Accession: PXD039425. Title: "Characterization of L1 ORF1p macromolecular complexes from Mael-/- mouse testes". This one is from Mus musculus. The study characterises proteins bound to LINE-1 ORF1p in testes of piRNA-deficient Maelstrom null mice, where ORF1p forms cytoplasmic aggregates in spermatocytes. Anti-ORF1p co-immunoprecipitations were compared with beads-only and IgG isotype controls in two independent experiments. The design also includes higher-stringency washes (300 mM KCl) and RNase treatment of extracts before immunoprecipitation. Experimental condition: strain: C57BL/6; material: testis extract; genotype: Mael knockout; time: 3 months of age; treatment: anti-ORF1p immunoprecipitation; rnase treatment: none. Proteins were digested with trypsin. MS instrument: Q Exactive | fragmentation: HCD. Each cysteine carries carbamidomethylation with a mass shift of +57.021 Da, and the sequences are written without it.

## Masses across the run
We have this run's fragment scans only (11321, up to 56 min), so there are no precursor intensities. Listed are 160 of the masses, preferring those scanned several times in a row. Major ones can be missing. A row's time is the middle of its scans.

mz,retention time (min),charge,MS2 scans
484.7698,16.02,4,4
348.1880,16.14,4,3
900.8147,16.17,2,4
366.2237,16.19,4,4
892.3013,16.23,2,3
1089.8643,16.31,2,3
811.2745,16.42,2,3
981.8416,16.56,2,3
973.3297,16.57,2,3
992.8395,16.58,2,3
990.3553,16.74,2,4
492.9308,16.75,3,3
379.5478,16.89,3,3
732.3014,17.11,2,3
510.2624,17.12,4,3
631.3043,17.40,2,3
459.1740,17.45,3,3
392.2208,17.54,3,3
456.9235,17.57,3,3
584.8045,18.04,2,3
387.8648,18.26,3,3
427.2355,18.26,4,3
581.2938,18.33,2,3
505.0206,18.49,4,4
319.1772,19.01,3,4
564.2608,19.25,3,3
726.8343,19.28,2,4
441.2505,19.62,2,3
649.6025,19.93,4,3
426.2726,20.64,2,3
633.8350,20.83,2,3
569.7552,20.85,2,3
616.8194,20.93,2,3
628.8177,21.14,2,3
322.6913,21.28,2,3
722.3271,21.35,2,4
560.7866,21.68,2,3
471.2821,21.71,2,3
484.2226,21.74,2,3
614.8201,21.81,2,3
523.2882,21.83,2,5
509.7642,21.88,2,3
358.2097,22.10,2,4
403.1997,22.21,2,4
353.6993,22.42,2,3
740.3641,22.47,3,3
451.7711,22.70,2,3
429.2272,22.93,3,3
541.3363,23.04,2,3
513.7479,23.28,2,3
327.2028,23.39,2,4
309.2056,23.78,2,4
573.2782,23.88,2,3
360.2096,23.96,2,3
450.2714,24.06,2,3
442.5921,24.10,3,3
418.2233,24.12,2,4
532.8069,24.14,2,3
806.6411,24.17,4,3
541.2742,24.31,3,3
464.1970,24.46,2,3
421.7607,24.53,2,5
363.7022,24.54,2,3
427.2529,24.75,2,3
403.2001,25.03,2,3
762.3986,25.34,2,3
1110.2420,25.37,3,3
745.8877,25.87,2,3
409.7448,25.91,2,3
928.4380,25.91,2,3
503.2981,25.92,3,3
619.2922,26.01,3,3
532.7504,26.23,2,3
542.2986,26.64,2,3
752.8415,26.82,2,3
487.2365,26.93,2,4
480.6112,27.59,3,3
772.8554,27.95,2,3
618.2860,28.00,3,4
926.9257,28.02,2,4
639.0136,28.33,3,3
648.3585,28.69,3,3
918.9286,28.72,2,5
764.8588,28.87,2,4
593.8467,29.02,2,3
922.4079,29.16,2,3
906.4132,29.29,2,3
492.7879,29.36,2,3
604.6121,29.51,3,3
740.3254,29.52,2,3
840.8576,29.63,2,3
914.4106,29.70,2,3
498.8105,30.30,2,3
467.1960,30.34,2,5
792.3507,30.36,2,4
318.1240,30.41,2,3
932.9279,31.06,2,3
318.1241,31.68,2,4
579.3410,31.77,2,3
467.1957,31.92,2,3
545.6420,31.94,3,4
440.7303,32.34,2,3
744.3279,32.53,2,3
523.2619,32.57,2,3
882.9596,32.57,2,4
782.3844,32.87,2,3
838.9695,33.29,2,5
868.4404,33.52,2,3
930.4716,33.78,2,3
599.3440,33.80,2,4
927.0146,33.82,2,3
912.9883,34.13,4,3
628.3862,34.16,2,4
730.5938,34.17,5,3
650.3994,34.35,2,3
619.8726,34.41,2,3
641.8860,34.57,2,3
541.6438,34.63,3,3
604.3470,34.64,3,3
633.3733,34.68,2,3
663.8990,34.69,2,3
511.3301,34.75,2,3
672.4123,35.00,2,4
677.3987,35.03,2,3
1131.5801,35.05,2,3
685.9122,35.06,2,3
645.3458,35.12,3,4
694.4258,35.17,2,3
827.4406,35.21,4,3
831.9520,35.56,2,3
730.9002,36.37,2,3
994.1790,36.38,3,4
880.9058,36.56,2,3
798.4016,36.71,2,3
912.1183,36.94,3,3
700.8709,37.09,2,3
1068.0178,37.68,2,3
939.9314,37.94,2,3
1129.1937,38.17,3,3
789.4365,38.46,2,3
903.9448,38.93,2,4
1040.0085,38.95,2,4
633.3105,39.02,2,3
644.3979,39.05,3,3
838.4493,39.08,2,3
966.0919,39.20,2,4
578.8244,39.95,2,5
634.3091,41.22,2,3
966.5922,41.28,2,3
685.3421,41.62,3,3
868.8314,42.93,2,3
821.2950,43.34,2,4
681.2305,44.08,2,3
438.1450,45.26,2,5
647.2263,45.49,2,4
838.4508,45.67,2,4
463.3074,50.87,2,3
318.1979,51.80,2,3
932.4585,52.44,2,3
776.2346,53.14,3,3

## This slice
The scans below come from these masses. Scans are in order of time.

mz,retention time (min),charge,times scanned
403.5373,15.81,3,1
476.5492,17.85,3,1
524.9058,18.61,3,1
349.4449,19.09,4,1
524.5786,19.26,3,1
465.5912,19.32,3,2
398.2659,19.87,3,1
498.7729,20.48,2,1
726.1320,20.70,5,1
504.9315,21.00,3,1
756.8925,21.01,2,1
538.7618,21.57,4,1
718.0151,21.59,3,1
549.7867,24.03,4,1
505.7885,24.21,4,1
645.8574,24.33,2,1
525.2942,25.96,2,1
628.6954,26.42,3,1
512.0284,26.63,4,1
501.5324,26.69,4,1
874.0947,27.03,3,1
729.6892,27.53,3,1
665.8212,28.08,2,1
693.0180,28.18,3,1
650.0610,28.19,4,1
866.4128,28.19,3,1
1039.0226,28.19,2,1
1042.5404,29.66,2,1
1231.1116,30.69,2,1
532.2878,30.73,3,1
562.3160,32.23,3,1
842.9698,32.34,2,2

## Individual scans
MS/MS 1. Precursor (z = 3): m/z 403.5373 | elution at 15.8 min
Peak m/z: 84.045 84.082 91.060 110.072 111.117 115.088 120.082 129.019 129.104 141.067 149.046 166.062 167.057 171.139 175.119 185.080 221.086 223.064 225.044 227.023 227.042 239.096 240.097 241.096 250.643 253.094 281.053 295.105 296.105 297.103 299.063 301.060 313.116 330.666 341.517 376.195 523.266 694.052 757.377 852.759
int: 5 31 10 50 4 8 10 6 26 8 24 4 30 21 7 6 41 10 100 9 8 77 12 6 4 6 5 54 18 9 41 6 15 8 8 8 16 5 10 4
What each peak is: y1 +R (175.119), y3 +NS (376.195), y4 +F (523.266), y5^2 +H (330.666), y6 +P (757.377), y8^3 +HK (341.517), imm(K-NH3) (84.082), imm(H) (110.072), imm(F) (120.082)
Proposed sequence: ADHKPHFNSR [99%]

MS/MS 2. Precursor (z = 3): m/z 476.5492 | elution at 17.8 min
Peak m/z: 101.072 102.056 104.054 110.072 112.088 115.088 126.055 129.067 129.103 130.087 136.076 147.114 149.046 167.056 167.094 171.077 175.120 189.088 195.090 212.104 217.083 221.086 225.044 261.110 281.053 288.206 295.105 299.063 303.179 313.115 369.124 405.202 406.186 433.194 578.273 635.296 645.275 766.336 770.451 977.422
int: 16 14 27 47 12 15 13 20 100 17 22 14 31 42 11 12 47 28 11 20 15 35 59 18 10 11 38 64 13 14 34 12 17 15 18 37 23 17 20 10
What each peak is: y1 +R (175.120), y2 +Q (303.179), y5 +GSM (578.273), y6 +G (635.296), y7 +M (766.336), b4-H2O (433.194), b6-NH3 (645.275), a1 (101.072), GHPN internal (406.186), imm(M) (104.054), imm(H) (110.072), imm(R-NH3) (112.088)
Proposed sequence: QQGHPNMGGSMQR [99%]

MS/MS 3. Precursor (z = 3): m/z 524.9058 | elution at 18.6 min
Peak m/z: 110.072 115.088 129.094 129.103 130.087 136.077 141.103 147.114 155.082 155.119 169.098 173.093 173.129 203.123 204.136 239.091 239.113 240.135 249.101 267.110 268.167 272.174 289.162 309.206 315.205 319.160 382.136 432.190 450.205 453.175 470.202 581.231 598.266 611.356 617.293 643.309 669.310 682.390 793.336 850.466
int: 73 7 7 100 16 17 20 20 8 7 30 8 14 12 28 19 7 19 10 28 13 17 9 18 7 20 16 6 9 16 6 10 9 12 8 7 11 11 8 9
What each peak is: y1 +K (147.114), y2 +G (204.136), y3 +N(deam) (319.160), y4 +M (450.205), y7 +VDE (793.336), b2 +HE (267.110), b3 +D (382.136), b4 +A (453.175), b5 +Q (581.231), y1-H2O (129.103), y1-NH3 (130.087), y4-H2O (432.190), b2-H2O (249.101), a2 (239.113), imm(H) (110.072)
Proposed sequence: HEDAQKAVDEMN(deam)GK [99%]

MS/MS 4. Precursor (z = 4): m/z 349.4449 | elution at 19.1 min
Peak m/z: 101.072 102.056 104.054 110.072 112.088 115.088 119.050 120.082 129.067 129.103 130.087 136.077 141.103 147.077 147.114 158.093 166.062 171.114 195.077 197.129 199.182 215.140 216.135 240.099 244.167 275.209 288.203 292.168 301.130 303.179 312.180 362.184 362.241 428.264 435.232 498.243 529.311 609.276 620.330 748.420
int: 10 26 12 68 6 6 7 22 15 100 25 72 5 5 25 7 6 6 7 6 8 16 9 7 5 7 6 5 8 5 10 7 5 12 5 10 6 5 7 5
What each peak is: y1 +K (147.114), y2 +K (275.209), y3 +S (362.241), y5 +EE (620.330), y6 +K (748.420), y1-H2O (129.103), y1-NH3 (130.087), a2 (199.182), imm(Q) (101.072), imm(E) (102.056), imm(Y) (136.077)
Proposed sequence: LLEQYKEESKK [99%]

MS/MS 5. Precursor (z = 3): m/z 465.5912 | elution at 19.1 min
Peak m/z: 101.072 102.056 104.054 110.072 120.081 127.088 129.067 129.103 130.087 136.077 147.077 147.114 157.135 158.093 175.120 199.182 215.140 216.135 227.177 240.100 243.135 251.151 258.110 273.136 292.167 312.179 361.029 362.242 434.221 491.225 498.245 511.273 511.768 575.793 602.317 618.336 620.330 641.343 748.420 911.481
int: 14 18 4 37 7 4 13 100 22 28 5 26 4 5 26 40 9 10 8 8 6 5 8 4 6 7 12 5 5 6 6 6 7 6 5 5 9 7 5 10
Same neutral mass as scan 4, in a different charge state and at about the same time. The peaks in common include that scan's y1, y3, y5 and y6.
What each peak is: y1 +K (147.114), y3 +SK (362.242), y5 +EE (620.330), y6 +K (748.420), y7 +Y (911.481), y10^2 +LEQ (641.343), b2 +LL (227.177), y1-H2O (129.103), y1-NH3 (130.087), y5-H2O (602.317), y8-H2O^2 (511.273), y8-NH3^2 (511.768), y9-H2O^2 (575.793), a2 (199.182), imm(Q) (101.072), imm(E) (102.056), imm(Y) (136.077)
Proposed sequence: LLEQYKEESKK [99%]

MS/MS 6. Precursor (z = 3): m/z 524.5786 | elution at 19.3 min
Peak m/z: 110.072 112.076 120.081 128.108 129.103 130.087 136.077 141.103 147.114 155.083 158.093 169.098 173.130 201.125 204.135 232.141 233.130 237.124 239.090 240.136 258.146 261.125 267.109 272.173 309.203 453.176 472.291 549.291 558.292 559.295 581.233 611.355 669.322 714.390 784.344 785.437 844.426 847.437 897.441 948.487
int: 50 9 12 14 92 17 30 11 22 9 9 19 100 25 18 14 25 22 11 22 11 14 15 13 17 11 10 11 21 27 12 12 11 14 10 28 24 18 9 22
Against scan 3, this peptide measures about 0.98 Da lighter. Recurring here: that scan's b2, b4, b5, y1 and y2.
What each peak is: y1 +K (147.114), y2 +G (204.135), b2 +HE (267.109), b4 +DA (453.176), b5 +Q (581.233), y1-H2O (129.103), y1-NH3 (130.087), imm(H) (110.072)
Proposed sequence: HEDAQKAVDEMNGK [90%]

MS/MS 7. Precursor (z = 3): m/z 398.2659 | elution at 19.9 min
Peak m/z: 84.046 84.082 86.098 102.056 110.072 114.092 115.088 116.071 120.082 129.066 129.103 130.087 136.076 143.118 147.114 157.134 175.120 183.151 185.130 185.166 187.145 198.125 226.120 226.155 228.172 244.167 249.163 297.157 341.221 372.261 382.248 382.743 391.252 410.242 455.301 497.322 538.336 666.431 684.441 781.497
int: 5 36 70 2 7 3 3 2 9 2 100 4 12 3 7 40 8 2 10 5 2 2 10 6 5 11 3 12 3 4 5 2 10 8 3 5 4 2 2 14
What each peak is: y1 +K (147.114), y2 +P (244.167), y3 +K (372.261), y6 +QAI (684.441), y7 +P (781.497), y7^2 (391.252), y8^2 +K (455.301), b2 +AL (185.130), y1-H2O (129.103), y1-NH3 (130.087), y2-H2O (226.155), y7-NH3^2 (382.743), a2 (157.134), PQA internal (297.157), PQAI internal (410.242), PQAIK internal (538.336), imm(Q-NH3) (84.046), imm(K-NH3) (84.082), imm(L/I) (86.098)
Proposed sequence: ALVKPQAIKPK [99%]

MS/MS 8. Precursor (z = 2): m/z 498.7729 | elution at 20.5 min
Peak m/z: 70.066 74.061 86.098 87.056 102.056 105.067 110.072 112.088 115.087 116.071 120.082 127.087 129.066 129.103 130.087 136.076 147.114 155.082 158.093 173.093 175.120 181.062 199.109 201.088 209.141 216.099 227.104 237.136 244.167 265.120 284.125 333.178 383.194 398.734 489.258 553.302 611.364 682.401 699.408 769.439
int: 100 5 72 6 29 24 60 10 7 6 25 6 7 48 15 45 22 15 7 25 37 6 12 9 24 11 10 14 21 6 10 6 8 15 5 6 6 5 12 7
What each peak is: y1 +K (147.114), y2 +P (244.167), y7 (699.408), y8^2 +P (398.734), b2 +AE (201.088), y1-H2O (129.103), y1-NH3 (130.087), a2 (173.093), EPG internal (284.125), PGEV internal (383.194), PGEVVA internal (553.302), imm(P) (70.066), imm(E) (102.056)
Proposed sequence: AEPGEVVAPK [90%]

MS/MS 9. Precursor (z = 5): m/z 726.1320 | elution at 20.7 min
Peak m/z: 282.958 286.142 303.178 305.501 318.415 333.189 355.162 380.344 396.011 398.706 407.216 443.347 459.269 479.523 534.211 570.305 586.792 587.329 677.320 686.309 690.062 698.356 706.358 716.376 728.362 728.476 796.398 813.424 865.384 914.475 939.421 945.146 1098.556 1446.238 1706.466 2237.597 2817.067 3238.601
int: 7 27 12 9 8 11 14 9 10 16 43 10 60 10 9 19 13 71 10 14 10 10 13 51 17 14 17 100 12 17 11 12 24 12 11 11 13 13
What each peak is: y2 +QR (303.178), y4 +GV (459.269), y5 +Q (587.329), y6 +E (716.376), y7 +P (813.424), y7^2 (407.216), y8 +T (914.475), y10 +PS (1098.556), b3 +SPT (286.142), y5-NH3 (570.305), y6-H2O (698.356), y7-NH3 (796.398), y7-NH3^2 (398.706), PEQ internal (355.162)
Proposed sequence: SPTPQNQDGDTMVEKGSDHSSDKSPSTPEQGVQR [60%]

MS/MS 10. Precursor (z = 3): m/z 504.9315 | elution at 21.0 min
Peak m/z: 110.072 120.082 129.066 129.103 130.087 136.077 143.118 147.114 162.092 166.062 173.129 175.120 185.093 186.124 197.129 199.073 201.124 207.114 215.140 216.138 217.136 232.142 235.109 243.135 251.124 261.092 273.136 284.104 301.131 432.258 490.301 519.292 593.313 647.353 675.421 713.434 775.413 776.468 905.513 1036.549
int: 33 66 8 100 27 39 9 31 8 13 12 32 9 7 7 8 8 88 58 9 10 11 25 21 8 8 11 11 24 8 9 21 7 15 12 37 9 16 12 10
What each peak is: y1 +K (147.114), y5 (490.301), y7 +GK (675.421), y8 +T (776.468), y9 +E (905.513), y10 +M (1036.549), b2 +LE (243.135), y1-H2O (129.103), y1-NH3 (130.087), a2 (215.140), imm(F) (120.082)
Proposed sequence: LESFMETGKGASKK [99%]
Probable co-eluting peptide: SFQQSSLGR, 2+, precursor 505.26. Ions: y1 (175.120), y2 (232.142), b2 (235.109), y4 (432.258), y5 (519.292), y6 (647.353), y7 (775.413)

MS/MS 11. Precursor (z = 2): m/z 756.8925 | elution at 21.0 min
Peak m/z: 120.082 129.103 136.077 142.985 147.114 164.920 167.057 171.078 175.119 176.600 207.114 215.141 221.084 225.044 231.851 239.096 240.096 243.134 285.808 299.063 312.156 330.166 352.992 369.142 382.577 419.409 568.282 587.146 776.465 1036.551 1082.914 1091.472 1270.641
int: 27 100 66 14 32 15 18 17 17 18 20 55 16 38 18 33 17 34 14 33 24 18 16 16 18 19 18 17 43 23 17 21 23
The same neutral mass as scan 10, in a different charge state and at about the same time. Shared peaks include scan 10's b2, y1, y8 and y10.
What each peak is: y1 +K (147.114), y8 (776.465), y10 +ME (1036.551), y12 +SF (1270.641), b2 +LE (243.134), b3 +S (330.166), y1-H2O (129.103), b3-H2O (312.156), a2 (215.141), imm(F) (120.082)
Proposed sequence: LESFMETGKGASKK [90%]

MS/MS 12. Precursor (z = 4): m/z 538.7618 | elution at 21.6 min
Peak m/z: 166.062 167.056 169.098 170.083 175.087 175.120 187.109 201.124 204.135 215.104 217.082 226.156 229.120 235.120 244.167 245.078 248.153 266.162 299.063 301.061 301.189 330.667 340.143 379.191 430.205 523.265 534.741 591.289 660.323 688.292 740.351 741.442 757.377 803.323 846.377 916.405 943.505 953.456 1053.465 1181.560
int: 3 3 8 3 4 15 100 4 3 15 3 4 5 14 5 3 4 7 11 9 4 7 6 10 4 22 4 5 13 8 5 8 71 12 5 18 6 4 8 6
Relative to scan 1, this peptide measures about 943.43 Da heavier. Shared peaks include scan 1's y1, y4, y5^2 and y6.
What each peak is: y1 +R (175.120), y4 +FNS (523.265), y5 +H (660.323), y5^2 (330.667), y6 +P (757.377), y6^2 (379.191), b2 +DV (215.104), y6-NH3 (740.351), a2 (187.109), LD-CO internal (201.124), ES internal (217.082), KP internal (226.156), LD internal (229.120), PH internal (235.120), DE internal (245.078), HK internal (266.162), SRAD internal (430.205)
Proposed sequence: DVLDEESRADHKPHFNSR [90%]

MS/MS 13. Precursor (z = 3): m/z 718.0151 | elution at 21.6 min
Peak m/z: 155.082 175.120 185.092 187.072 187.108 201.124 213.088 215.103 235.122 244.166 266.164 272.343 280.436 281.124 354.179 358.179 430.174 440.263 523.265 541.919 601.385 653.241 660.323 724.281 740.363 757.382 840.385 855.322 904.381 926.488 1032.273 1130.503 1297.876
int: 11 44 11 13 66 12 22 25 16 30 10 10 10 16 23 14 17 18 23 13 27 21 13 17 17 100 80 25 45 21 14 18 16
The same neutral mass as scan 12, in a different charge state and at about the same time. Recurring here: scan 12's b2, y1, y4, y5 and y6.
What each peak is: y1 +R (175.120), y4 +FNS (523.265), y5 +H (660.323), y6 +P (757.382), b2 +DV (215.103), b10 (1130.503), a2 (187.108)
Proposed sequence: DVLDEESRADHKPHFNSR [90%]

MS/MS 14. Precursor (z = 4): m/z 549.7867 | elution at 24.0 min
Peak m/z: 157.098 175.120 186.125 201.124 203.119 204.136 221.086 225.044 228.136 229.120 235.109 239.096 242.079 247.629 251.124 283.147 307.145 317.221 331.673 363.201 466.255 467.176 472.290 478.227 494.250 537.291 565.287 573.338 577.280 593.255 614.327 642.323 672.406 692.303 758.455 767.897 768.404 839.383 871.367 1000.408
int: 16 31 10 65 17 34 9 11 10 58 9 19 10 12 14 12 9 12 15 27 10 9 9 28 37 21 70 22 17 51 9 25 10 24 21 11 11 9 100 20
What each peak is: y2 +GK (204.136), y3 +L (317.221), y14^2 (767.897), b4 (494.250), b4^2 (247.629), b5 +A (565.287), b5^2 (283.147), b6^2 +P (331.673), y2-H2O (186.125), a4 (466.255), a5 (537.291), y14^2 M+1 (768.404)
Proposed sequence: HRAEAPPLQREDSGTFSLGK [90%]

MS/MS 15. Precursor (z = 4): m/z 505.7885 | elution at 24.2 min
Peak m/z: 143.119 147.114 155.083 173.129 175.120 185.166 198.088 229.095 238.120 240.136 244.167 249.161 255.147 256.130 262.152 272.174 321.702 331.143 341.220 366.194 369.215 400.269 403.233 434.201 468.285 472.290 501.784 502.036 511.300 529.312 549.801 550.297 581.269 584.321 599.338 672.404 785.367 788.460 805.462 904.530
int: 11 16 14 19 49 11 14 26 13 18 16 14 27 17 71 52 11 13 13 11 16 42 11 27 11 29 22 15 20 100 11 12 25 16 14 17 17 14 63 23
What each peak is: y1 +R (175.120), y2 +P (272.174), y3 +K (400.269), y4 +E (529.312), y5^2 +I (321.702), y6 +Y (805.462), y6^2 (403.233), y7 +V (904.530), y2-NH3 (255.147), y4-H2O (511.300), b2-H2O (198.088), b6-NH3^2 (366.194), b10-H2O^2 (549.801), b10-NH3^2 (550.297), b11-H2O^2 (599.338), PG internal (155.083), PGT-H2O internal (238.120), PGT internal (256.130), PGTL internal (369.215), IEKP internal (468.285)
Proposed sequence: QSFKKEPGTLVYIEKPR [90%]

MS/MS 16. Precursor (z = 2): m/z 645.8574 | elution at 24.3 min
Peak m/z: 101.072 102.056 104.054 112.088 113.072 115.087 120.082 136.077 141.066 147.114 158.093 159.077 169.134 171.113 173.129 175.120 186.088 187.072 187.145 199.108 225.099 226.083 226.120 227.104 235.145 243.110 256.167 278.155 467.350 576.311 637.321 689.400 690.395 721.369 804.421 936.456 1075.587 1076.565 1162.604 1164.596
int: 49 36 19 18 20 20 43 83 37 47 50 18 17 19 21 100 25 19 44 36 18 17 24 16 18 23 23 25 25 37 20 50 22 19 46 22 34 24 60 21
What each peak is: y1 +R (175.120), y5 (576.311), y6 +L (689.400), y7 +D (804.421), y10 +GTI (1075.587), y11 +S (1162.604), y1-NH3 (158.093), b2-NH3 (199.108), imm(R-NH3) (112.088)
Proposed sequence: KSGTIDLSISNR [99%]

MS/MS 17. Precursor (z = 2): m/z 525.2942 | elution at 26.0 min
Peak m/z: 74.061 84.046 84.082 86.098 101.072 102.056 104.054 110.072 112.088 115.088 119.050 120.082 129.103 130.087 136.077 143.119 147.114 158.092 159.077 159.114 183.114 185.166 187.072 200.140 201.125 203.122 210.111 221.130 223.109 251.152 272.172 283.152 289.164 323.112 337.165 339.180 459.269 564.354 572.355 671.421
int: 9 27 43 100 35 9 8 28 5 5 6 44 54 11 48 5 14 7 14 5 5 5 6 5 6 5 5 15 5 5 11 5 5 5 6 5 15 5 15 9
What each peak is: y3 +GGR (289.164), y5 +GL (459.269), y6 +L (572.355), y7 +V (671.421), y1-NH3 (158.092), a2 (223.109), imm(Q-NH3) (84.046), imm(L/I) (86.098), imm(Q) (101.072), imm(R-NH3) (112.088), imm(Y) (136.077)
Proposed sequence: YSQVLGLGGR [90%]

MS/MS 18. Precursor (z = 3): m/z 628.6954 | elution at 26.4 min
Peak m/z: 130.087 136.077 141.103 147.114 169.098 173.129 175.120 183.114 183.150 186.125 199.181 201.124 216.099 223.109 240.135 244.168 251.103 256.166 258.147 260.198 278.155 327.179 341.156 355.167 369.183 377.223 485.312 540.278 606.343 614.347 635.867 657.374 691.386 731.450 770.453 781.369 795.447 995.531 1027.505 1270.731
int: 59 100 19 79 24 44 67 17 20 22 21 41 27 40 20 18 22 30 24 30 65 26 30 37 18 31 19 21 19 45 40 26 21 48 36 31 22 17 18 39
What each peak is: y1 +K (147.114), y2 +M (278.155), y3 +V (377.223), y7 (731.450), y13 (1270.731), y13^2 (635.867), b5 (485.312), b6 +E (614.347), y1-NH3 (130.087), y14-H2O^2 (691.386), b17-NH3^2 (795.447), PAA internal (240.135), VGV internal (256.166), TVG internal (258.147), PAADGK internal (540.278)
Proposed sequence: KTVGVEPAADGKGVVVVMK [90%]

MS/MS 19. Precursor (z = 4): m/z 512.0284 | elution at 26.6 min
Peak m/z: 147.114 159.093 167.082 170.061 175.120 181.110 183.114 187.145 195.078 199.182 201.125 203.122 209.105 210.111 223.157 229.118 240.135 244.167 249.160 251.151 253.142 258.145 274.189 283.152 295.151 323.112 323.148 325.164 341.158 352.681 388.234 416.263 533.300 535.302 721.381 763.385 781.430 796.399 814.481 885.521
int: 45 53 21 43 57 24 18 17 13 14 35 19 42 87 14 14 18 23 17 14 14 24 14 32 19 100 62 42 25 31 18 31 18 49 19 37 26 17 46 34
What each peak is: y1 +K (147.114), y4 +KEE (533.300), y6 +TE (763.385), y2-H2O (258.145)
Proposed sequence: QENTIKQVEVLTEKEEK [60%]

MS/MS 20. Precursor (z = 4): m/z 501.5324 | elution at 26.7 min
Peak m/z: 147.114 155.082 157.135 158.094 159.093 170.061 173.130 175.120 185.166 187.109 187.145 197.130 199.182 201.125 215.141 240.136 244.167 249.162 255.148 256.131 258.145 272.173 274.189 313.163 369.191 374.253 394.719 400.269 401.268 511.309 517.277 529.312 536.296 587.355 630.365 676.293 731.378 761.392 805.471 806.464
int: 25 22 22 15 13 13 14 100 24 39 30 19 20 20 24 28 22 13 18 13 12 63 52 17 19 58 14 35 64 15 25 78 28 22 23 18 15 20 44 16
Against scan 15, the neutral mass is about 17.02 Da lighter. Recurring here: scan 15's y1, y2, y3 and y4.
What each peak is: y1 +R (175.120), y2 +P (272.173), y3 +K (400.269), y4 +E (529.312), b6 (731.378), y1-NH3 (158.094), y2-NH3 (255.148), y6-NH3^2 (394.719), PGT internal (256.131)
Proposed sequence: (pyro)-QSFKKEPGTLVYIEKPR [90%]

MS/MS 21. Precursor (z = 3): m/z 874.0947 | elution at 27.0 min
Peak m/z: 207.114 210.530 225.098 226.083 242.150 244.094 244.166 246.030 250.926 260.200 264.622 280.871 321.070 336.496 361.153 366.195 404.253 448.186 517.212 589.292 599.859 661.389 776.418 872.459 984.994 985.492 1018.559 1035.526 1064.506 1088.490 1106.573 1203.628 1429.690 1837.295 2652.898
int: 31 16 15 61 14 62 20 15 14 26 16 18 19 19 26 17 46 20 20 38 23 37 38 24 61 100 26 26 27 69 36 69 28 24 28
What each peak is: y2 +LK (260.200), y4 +GS (404.253), y7 +SAV (661.389), y8 +D (776.418), y10 +LE (1018.559), y12 +GQ (1203.628), y20^2 (984.994), b3-H2O (244.094), b5-H2O (448.186), y20^2 M+1 (985.492)
Proposed sequence: SSSFGSVSTSSTSSKGQLEDSAVGSLK [90%]

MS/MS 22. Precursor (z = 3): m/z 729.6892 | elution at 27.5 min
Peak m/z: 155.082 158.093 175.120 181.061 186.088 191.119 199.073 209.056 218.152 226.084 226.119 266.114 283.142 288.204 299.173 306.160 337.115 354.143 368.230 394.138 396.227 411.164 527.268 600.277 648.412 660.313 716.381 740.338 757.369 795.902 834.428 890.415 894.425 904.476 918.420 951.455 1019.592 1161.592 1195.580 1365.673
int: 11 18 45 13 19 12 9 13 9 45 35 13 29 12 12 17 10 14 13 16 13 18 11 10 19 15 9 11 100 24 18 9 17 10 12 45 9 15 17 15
What each peak is: y1 +R (175.120), y2 +M (306.160), y5 +PQE (660.313), y6 +P (757.369), y7 +H (894.425), y8 +G (951.455), y10 +MI (1195.580), y12 +GL (1365.673), y14^2 +PQ (795.902), y1-NH3 (158.093), y6-NH3 (740.338), b2-H2O (226.084), b3-H2O (354.143), b4-H2O (411.164), GP internal (155.082), QG internal (186.088), PQ internal (226.119), QGP internal (283.142), QGL internal (299.173), PQGL internal (396.227), PQGLM internal (527.268)
Proposed sequence: ENQGPAPQGLMIGHPPQEMR [90%]

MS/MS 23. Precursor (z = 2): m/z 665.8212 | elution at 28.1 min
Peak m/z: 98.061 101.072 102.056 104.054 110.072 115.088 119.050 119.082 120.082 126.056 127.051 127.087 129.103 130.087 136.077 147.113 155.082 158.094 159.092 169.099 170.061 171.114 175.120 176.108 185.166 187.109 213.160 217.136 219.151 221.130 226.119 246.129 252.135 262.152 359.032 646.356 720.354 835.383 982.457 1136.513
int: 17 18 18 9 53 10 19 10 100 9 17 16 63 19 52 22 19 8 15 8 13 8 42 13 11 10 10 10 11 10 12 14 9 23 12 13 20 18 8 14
What each peak is: y1 +R (175.120), y2 +S (262.152), y6 (720.354), y7 +D (835.383), y8 +F (982.457), b3 +PPG (252.135), y1-NH3 (158.094), imm(E) (102.056), imm(F) (120.082)
Proposed sequence: PPGPFDSLEESR [99%]

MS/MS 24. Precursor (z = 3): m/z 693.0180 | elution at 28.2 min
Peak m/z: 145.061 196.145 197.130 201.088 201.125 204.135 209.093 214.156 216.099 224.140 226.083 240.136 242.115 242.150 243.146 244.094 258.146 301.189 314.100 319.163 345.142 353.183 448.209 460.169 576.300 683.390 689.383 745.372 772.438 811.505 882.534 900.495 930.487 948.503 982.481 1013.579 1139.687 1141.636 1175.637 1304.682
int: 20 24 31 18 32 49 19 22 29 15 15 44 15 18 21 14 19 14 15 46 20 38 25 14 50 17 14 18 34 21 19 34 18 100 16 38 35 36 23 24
What each peak is: y2 +GK (204.135), y3 +N(deam) (319.163), y4 +E (448.209), y5 +K (576.300), y6 +I (689.383), y9 +GTT (948.503), y11 +NI (1175.637), y12 +E (1304.682), y19^2 (982.481), b2 +IS (201.125), b3 +G (258.146), y9-H2O (930.487), b3-H2O (240.136), SG internal (145.061), AE internal (201.088), SGA internal (216.099), EN-H2O internal (226.083), EN internal (244.094), SGAE internal (345.142)
Proposed sequence: ISGAEDSIENIGTTIKEN(deam)GK [99%]

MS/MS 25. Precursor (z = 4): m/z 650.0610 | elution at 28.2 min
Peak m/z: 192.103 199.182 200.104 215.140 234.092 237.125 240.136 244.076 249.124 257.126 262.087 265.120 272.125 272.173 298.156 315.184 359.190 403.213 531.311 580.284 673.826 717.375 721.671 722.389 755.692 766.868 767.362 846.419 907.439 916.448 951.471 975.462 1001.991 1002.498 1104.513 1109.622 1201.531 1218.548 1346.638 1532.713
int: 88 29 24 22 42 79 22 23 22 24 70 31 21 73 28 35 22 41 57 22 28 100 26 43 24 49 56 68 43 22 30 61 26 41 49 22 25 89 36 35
What each peak is: y2 +PR (272.173), y3 +M (403.213), y4 +K (531.311), y6 +GE (717.375), y6^2 (359.190), y7 +E (846.419), y8 +E (975.462), y9 +E (1104.513), y10 +N (1218.548), y11 +K (1346.638), y11^2 (673.826), y12 +W (1532.713), y12^2 (766.868), y16^2 (951.471), y17^2 +T (1001.991), y18^3 +C (721.671), y10-NH3 (1201.531), y15-NH3^2 (907.439), AQ internal (200.104), TC-CO internal (234.092), YT-CO internal (237.125), TC-H2O internal (244.076), AQG internal (257.126), TC internal (262.087), YT internal (265.120), WK internal (315.184), y12^2 M+1 (767.362), y17^2 M+1 (1002.498)
Proposed sequence: GIYTCTAQGIWKNEEEGEKMPR [99%]

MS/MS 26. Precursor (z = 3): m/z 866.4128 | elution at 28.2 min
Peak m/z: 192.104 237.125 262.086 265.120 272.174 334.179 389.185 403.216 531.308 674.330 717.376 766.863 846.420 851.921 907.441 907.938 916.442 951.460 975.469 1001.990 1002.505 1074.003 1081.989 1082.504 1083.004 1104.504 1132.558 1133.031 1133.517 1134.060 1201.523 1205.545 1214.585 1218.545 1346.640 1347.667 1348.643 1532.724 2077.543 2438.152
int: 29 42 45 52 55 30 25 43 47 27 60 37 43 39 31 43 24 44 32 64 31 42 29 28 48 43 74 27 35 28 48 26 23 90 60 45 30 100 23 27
The same neutral mass as scan 25, at another charge and at about the same time. Recurring here: scan 25's y8, y9, y10, y11, y12, y12^2, y16^2 and y17^2.
What each peak is: y2 +PR (272.174), y3 +M (403.216), y4 +K (531.308), y6 +GE (717.376), y7 +E (846.420), y8 +E (975.469), y9 +E (1104.504), y10 +N (1218.545), y11 +K (1346.640), y12 +W (1532.724), y12^2 (766.863), y14^2 +GI (851.921), y16^2 +AQ (951.460), y17^2 +T (1001.990), y18^2 +C (1081.989), b3 +GIY (334.179), y10-NH3 (1201.523), y15-NH3^2 (907.441), y20-NH3^2 (1205.545), YT-CO internal (237.125), TC internal (262.086), YT internal (265.120), EKM internal (389.185), y15-NH3^2 M+1 (907.938)
Proposed sequence: GIYTCTAQGIWKNEEEGEKMPR [99%]

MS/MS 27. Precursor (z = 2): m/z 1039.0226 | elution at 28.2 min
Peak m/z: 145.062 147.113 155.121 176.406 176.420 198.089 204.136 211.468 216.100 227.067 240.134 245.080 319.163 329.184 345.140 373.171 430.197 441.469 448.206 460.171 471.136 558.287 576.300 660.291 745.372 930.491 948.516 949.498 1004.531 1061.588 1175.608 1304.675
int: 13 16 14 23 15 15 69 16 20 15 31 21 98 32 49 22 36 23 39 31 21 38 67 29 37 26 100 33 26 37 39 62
The same neutral mass as scan 24, at another charge and at about the same time. Shared peaks include that scan's y2, y3, y4, y5 and y12.
What each peak is: y1 +K (147.113), y2 +G (204.136), y3 +N(deam) (319.163), y4 +E (448.206), y5 +K (576.300), y10 (1061.588), y12 +EN (1304.675), b4 (329.184), b7 +EDS (660.291), y4-H2O (430.197), y5-H2O (558.287), y9-H2O (930.491), b3-H2O (240.134), SG internal (145.062), SGA-H2O internal (198.089), SGA internal (216.100), ED-H2O internal (227.067), ED internal (245.080), SGAE internal (345.140), KEN(deam) internal (373.171)
Proposed sequence: ISGAEDSIENIGTTIKEN(deam)GK [99%]

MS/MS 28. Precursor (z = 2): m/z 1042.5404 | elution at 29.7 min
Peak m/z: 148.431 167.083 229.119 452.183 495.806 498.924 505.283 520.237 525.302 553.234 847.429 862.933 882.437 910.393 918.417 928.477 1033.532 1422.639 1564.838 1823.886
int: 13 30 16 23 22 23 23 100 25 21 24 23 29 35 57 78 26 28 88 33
What each peak is: y4 (520.237), y16^2 (928.477), b2 +VE (229.119), b14 (1564.838), prec-H2O^2 (1033.532), PSVLQ internal (525.302)
Proposed sequence: VEPSVLQVNRDVLDEESR [60%]

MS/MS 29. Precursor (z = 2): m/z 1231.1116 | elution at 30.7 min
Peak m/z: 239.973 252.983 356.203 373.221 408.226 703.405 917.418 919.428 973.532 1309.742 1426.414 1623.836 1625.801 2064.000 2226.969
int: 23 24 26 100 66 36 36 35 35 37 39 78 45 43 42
What each peak is: y3 +PTR (373.221), y8 (917.418), y15 (1623.836), PPGGV internal (408.226)
Proposed sequence: MGNQPPGGVPGTQPLLPNSMDPTR [60%]

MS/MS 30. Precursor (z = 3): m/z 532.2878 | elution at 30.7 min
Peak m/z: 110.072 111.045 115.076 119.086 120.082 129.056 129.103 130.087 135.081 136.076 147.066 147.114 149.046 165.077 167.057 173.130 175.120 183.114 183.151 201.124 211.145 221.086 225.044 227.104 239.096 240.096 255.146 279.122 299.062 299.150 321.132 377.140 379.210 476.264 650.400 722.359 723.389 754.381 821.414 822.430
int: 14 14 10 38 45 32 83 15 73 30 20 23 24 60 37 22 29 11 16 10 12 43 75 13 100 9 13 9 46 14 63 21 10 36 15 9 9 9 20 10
What each peak is: y1 +R (175.120), y3 +GF (379.210), y4 +P (476.264), y6 +MF (754.381), imm(F) (120.082)
Proposed sequence: LNDKLKEMFPGFR [90%]

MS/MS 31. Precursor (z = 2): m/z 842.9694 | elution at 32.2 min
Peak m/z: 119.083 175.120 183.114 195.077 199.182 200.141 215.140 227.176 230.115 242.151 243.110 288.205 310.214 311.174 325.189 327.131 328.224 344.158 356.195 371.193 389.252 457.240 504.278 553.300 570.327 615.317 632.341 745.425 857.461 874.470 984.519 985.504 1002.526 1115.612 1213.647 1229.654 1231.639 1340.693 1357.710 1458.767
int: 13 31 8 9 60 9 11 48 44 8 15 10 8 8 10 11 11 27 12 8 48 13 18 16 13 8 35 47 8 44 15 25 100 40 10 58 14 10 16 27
What each peak is: y1 +R (175.120), y2 +I (288.205), y3 +T (389.252), y4 +D (504.278), y5 +Q (632.341), y6 +I (745.425), y7 +E (874.470), y8 +Q (1002.526), y9 +I (1115.612), y10 +N (1229.654), y11 +Q (1357.710), y12 +T (1458.767), b2 +IL (227.176), b3 +T (328.224), b5 +QN (570.327), y8-H2O (984.519), y8-NH3 (985.504), y11-NH3 (1340.693), b3-H2O (310.214), b5-NH3 (553.300), a2 (199.182), LT internal (215.140), TQ internal (230.115), IQ internal (242.151), QN internal (243.110), TQN internal (344.158), QNI internal (356.195), IQE internal (371.193), LTQN internal (457.240)
Proposed sequence: ILTQNIQEIQDTIR [99%]

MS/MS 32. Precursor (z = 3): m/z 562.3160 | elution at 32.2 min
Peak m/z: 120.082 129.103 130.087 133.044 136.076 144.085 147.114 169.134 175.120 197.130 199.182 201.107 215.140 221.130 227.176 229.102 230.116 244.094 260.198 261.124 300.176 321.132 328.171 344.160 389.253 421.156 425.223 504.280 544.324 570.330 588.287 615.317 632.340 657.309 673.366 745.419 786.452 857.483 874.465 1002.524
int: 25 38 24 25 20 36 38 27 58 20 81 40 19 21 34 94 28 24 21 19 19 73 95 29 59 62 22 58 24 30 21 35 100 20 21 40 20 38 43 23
The same neutral mass as scan 31, at another charge and at about the same time. Recurring here: that scan's b5, y1, y3, y4, y5, y6, y7 and y8.
What each peak is: y1 +R (175.120), y3 +TI (389.253), y4 +D (504.280), y5 +Q (632.340), y6 +I (745.419), y7 +E (874.465), y8 +Q (1002.524), b2 +IL (227.176), b5 +TQN (570.330), a2 (199.182), TQN internal (344.160)
Proposed sequence: ILTQNIQEIQDTIR [99%]

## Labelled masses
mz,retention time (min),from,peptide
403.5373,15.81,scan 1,ADHKPHFNSR
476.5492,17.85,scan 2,QQGHPNMGGSMQR
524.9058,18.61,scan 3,HEDAQKAVDEMN(deam)GK
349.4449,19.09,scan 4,LLEQYKEESKK
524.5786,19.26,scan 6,HEDAQKAVDEMNGK
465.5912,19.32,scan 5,LLEQYKEESKK
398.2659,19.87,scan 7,ALVKPQAIKPK
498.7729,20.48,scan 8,AEPGEVVAPK
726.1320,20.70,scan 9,SPTPQNQDGDTMVEKGSDHSSDKSPSTPEQGVQR (uncertain)
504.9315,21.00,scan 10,LESFMETGKGASKK
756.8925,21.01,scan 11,LESFMETGKGASKK
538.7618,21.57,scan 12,DVLDEESRADHKPHFNSR
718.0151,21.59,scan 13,DVLDEESRADHKPHFNSR
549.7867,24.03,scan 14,HRAEAPPLQREDSGTFSLGK
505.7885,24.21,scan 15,QSFKKEPGTLVYIEKPR
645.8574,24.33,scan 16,KSGTIDLSISNR
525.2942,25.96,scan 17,YSQVLGLGGR
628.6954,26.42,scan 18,KTVGVEPAADGKGVVVVMK
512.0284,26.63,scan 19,QENTIKQVEVLTEKEEK (uncertain)
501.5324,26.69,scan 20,(pyro)-QSFKKEPGTLVYIEKPR
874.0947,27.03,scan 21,SSSFGSVSTSSTSSKGQLEDSAVGSLK
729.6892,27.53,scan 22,ENQGPAPQGLMIGHPPQEMR
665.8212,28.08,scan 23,PPGPFDSLEESR
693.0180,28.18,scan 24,ISGAEDSIENIGTTIKEN(deam)GK
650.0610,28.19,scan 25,GIYTCTAQGIWKNEEEGEKMPR
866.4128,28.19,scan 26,GIYTCTAQGIWKNEEEGEKMPR
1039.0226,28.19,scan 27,ISGAEDSIENIGTTIKEN(deam)GK
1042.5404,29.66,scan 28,VEPSVLQVNRDVLDEESR (uncertain)
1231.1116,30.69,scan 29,MGNQPPGGVPGTQPLLPNSMDPTR (uncertain)
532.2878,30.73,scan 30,LNDKLKEMFPGFR
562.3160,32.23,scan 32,ILTQNIQEIQDTIR
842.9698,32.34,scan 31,ILTQNIQEIQDTIR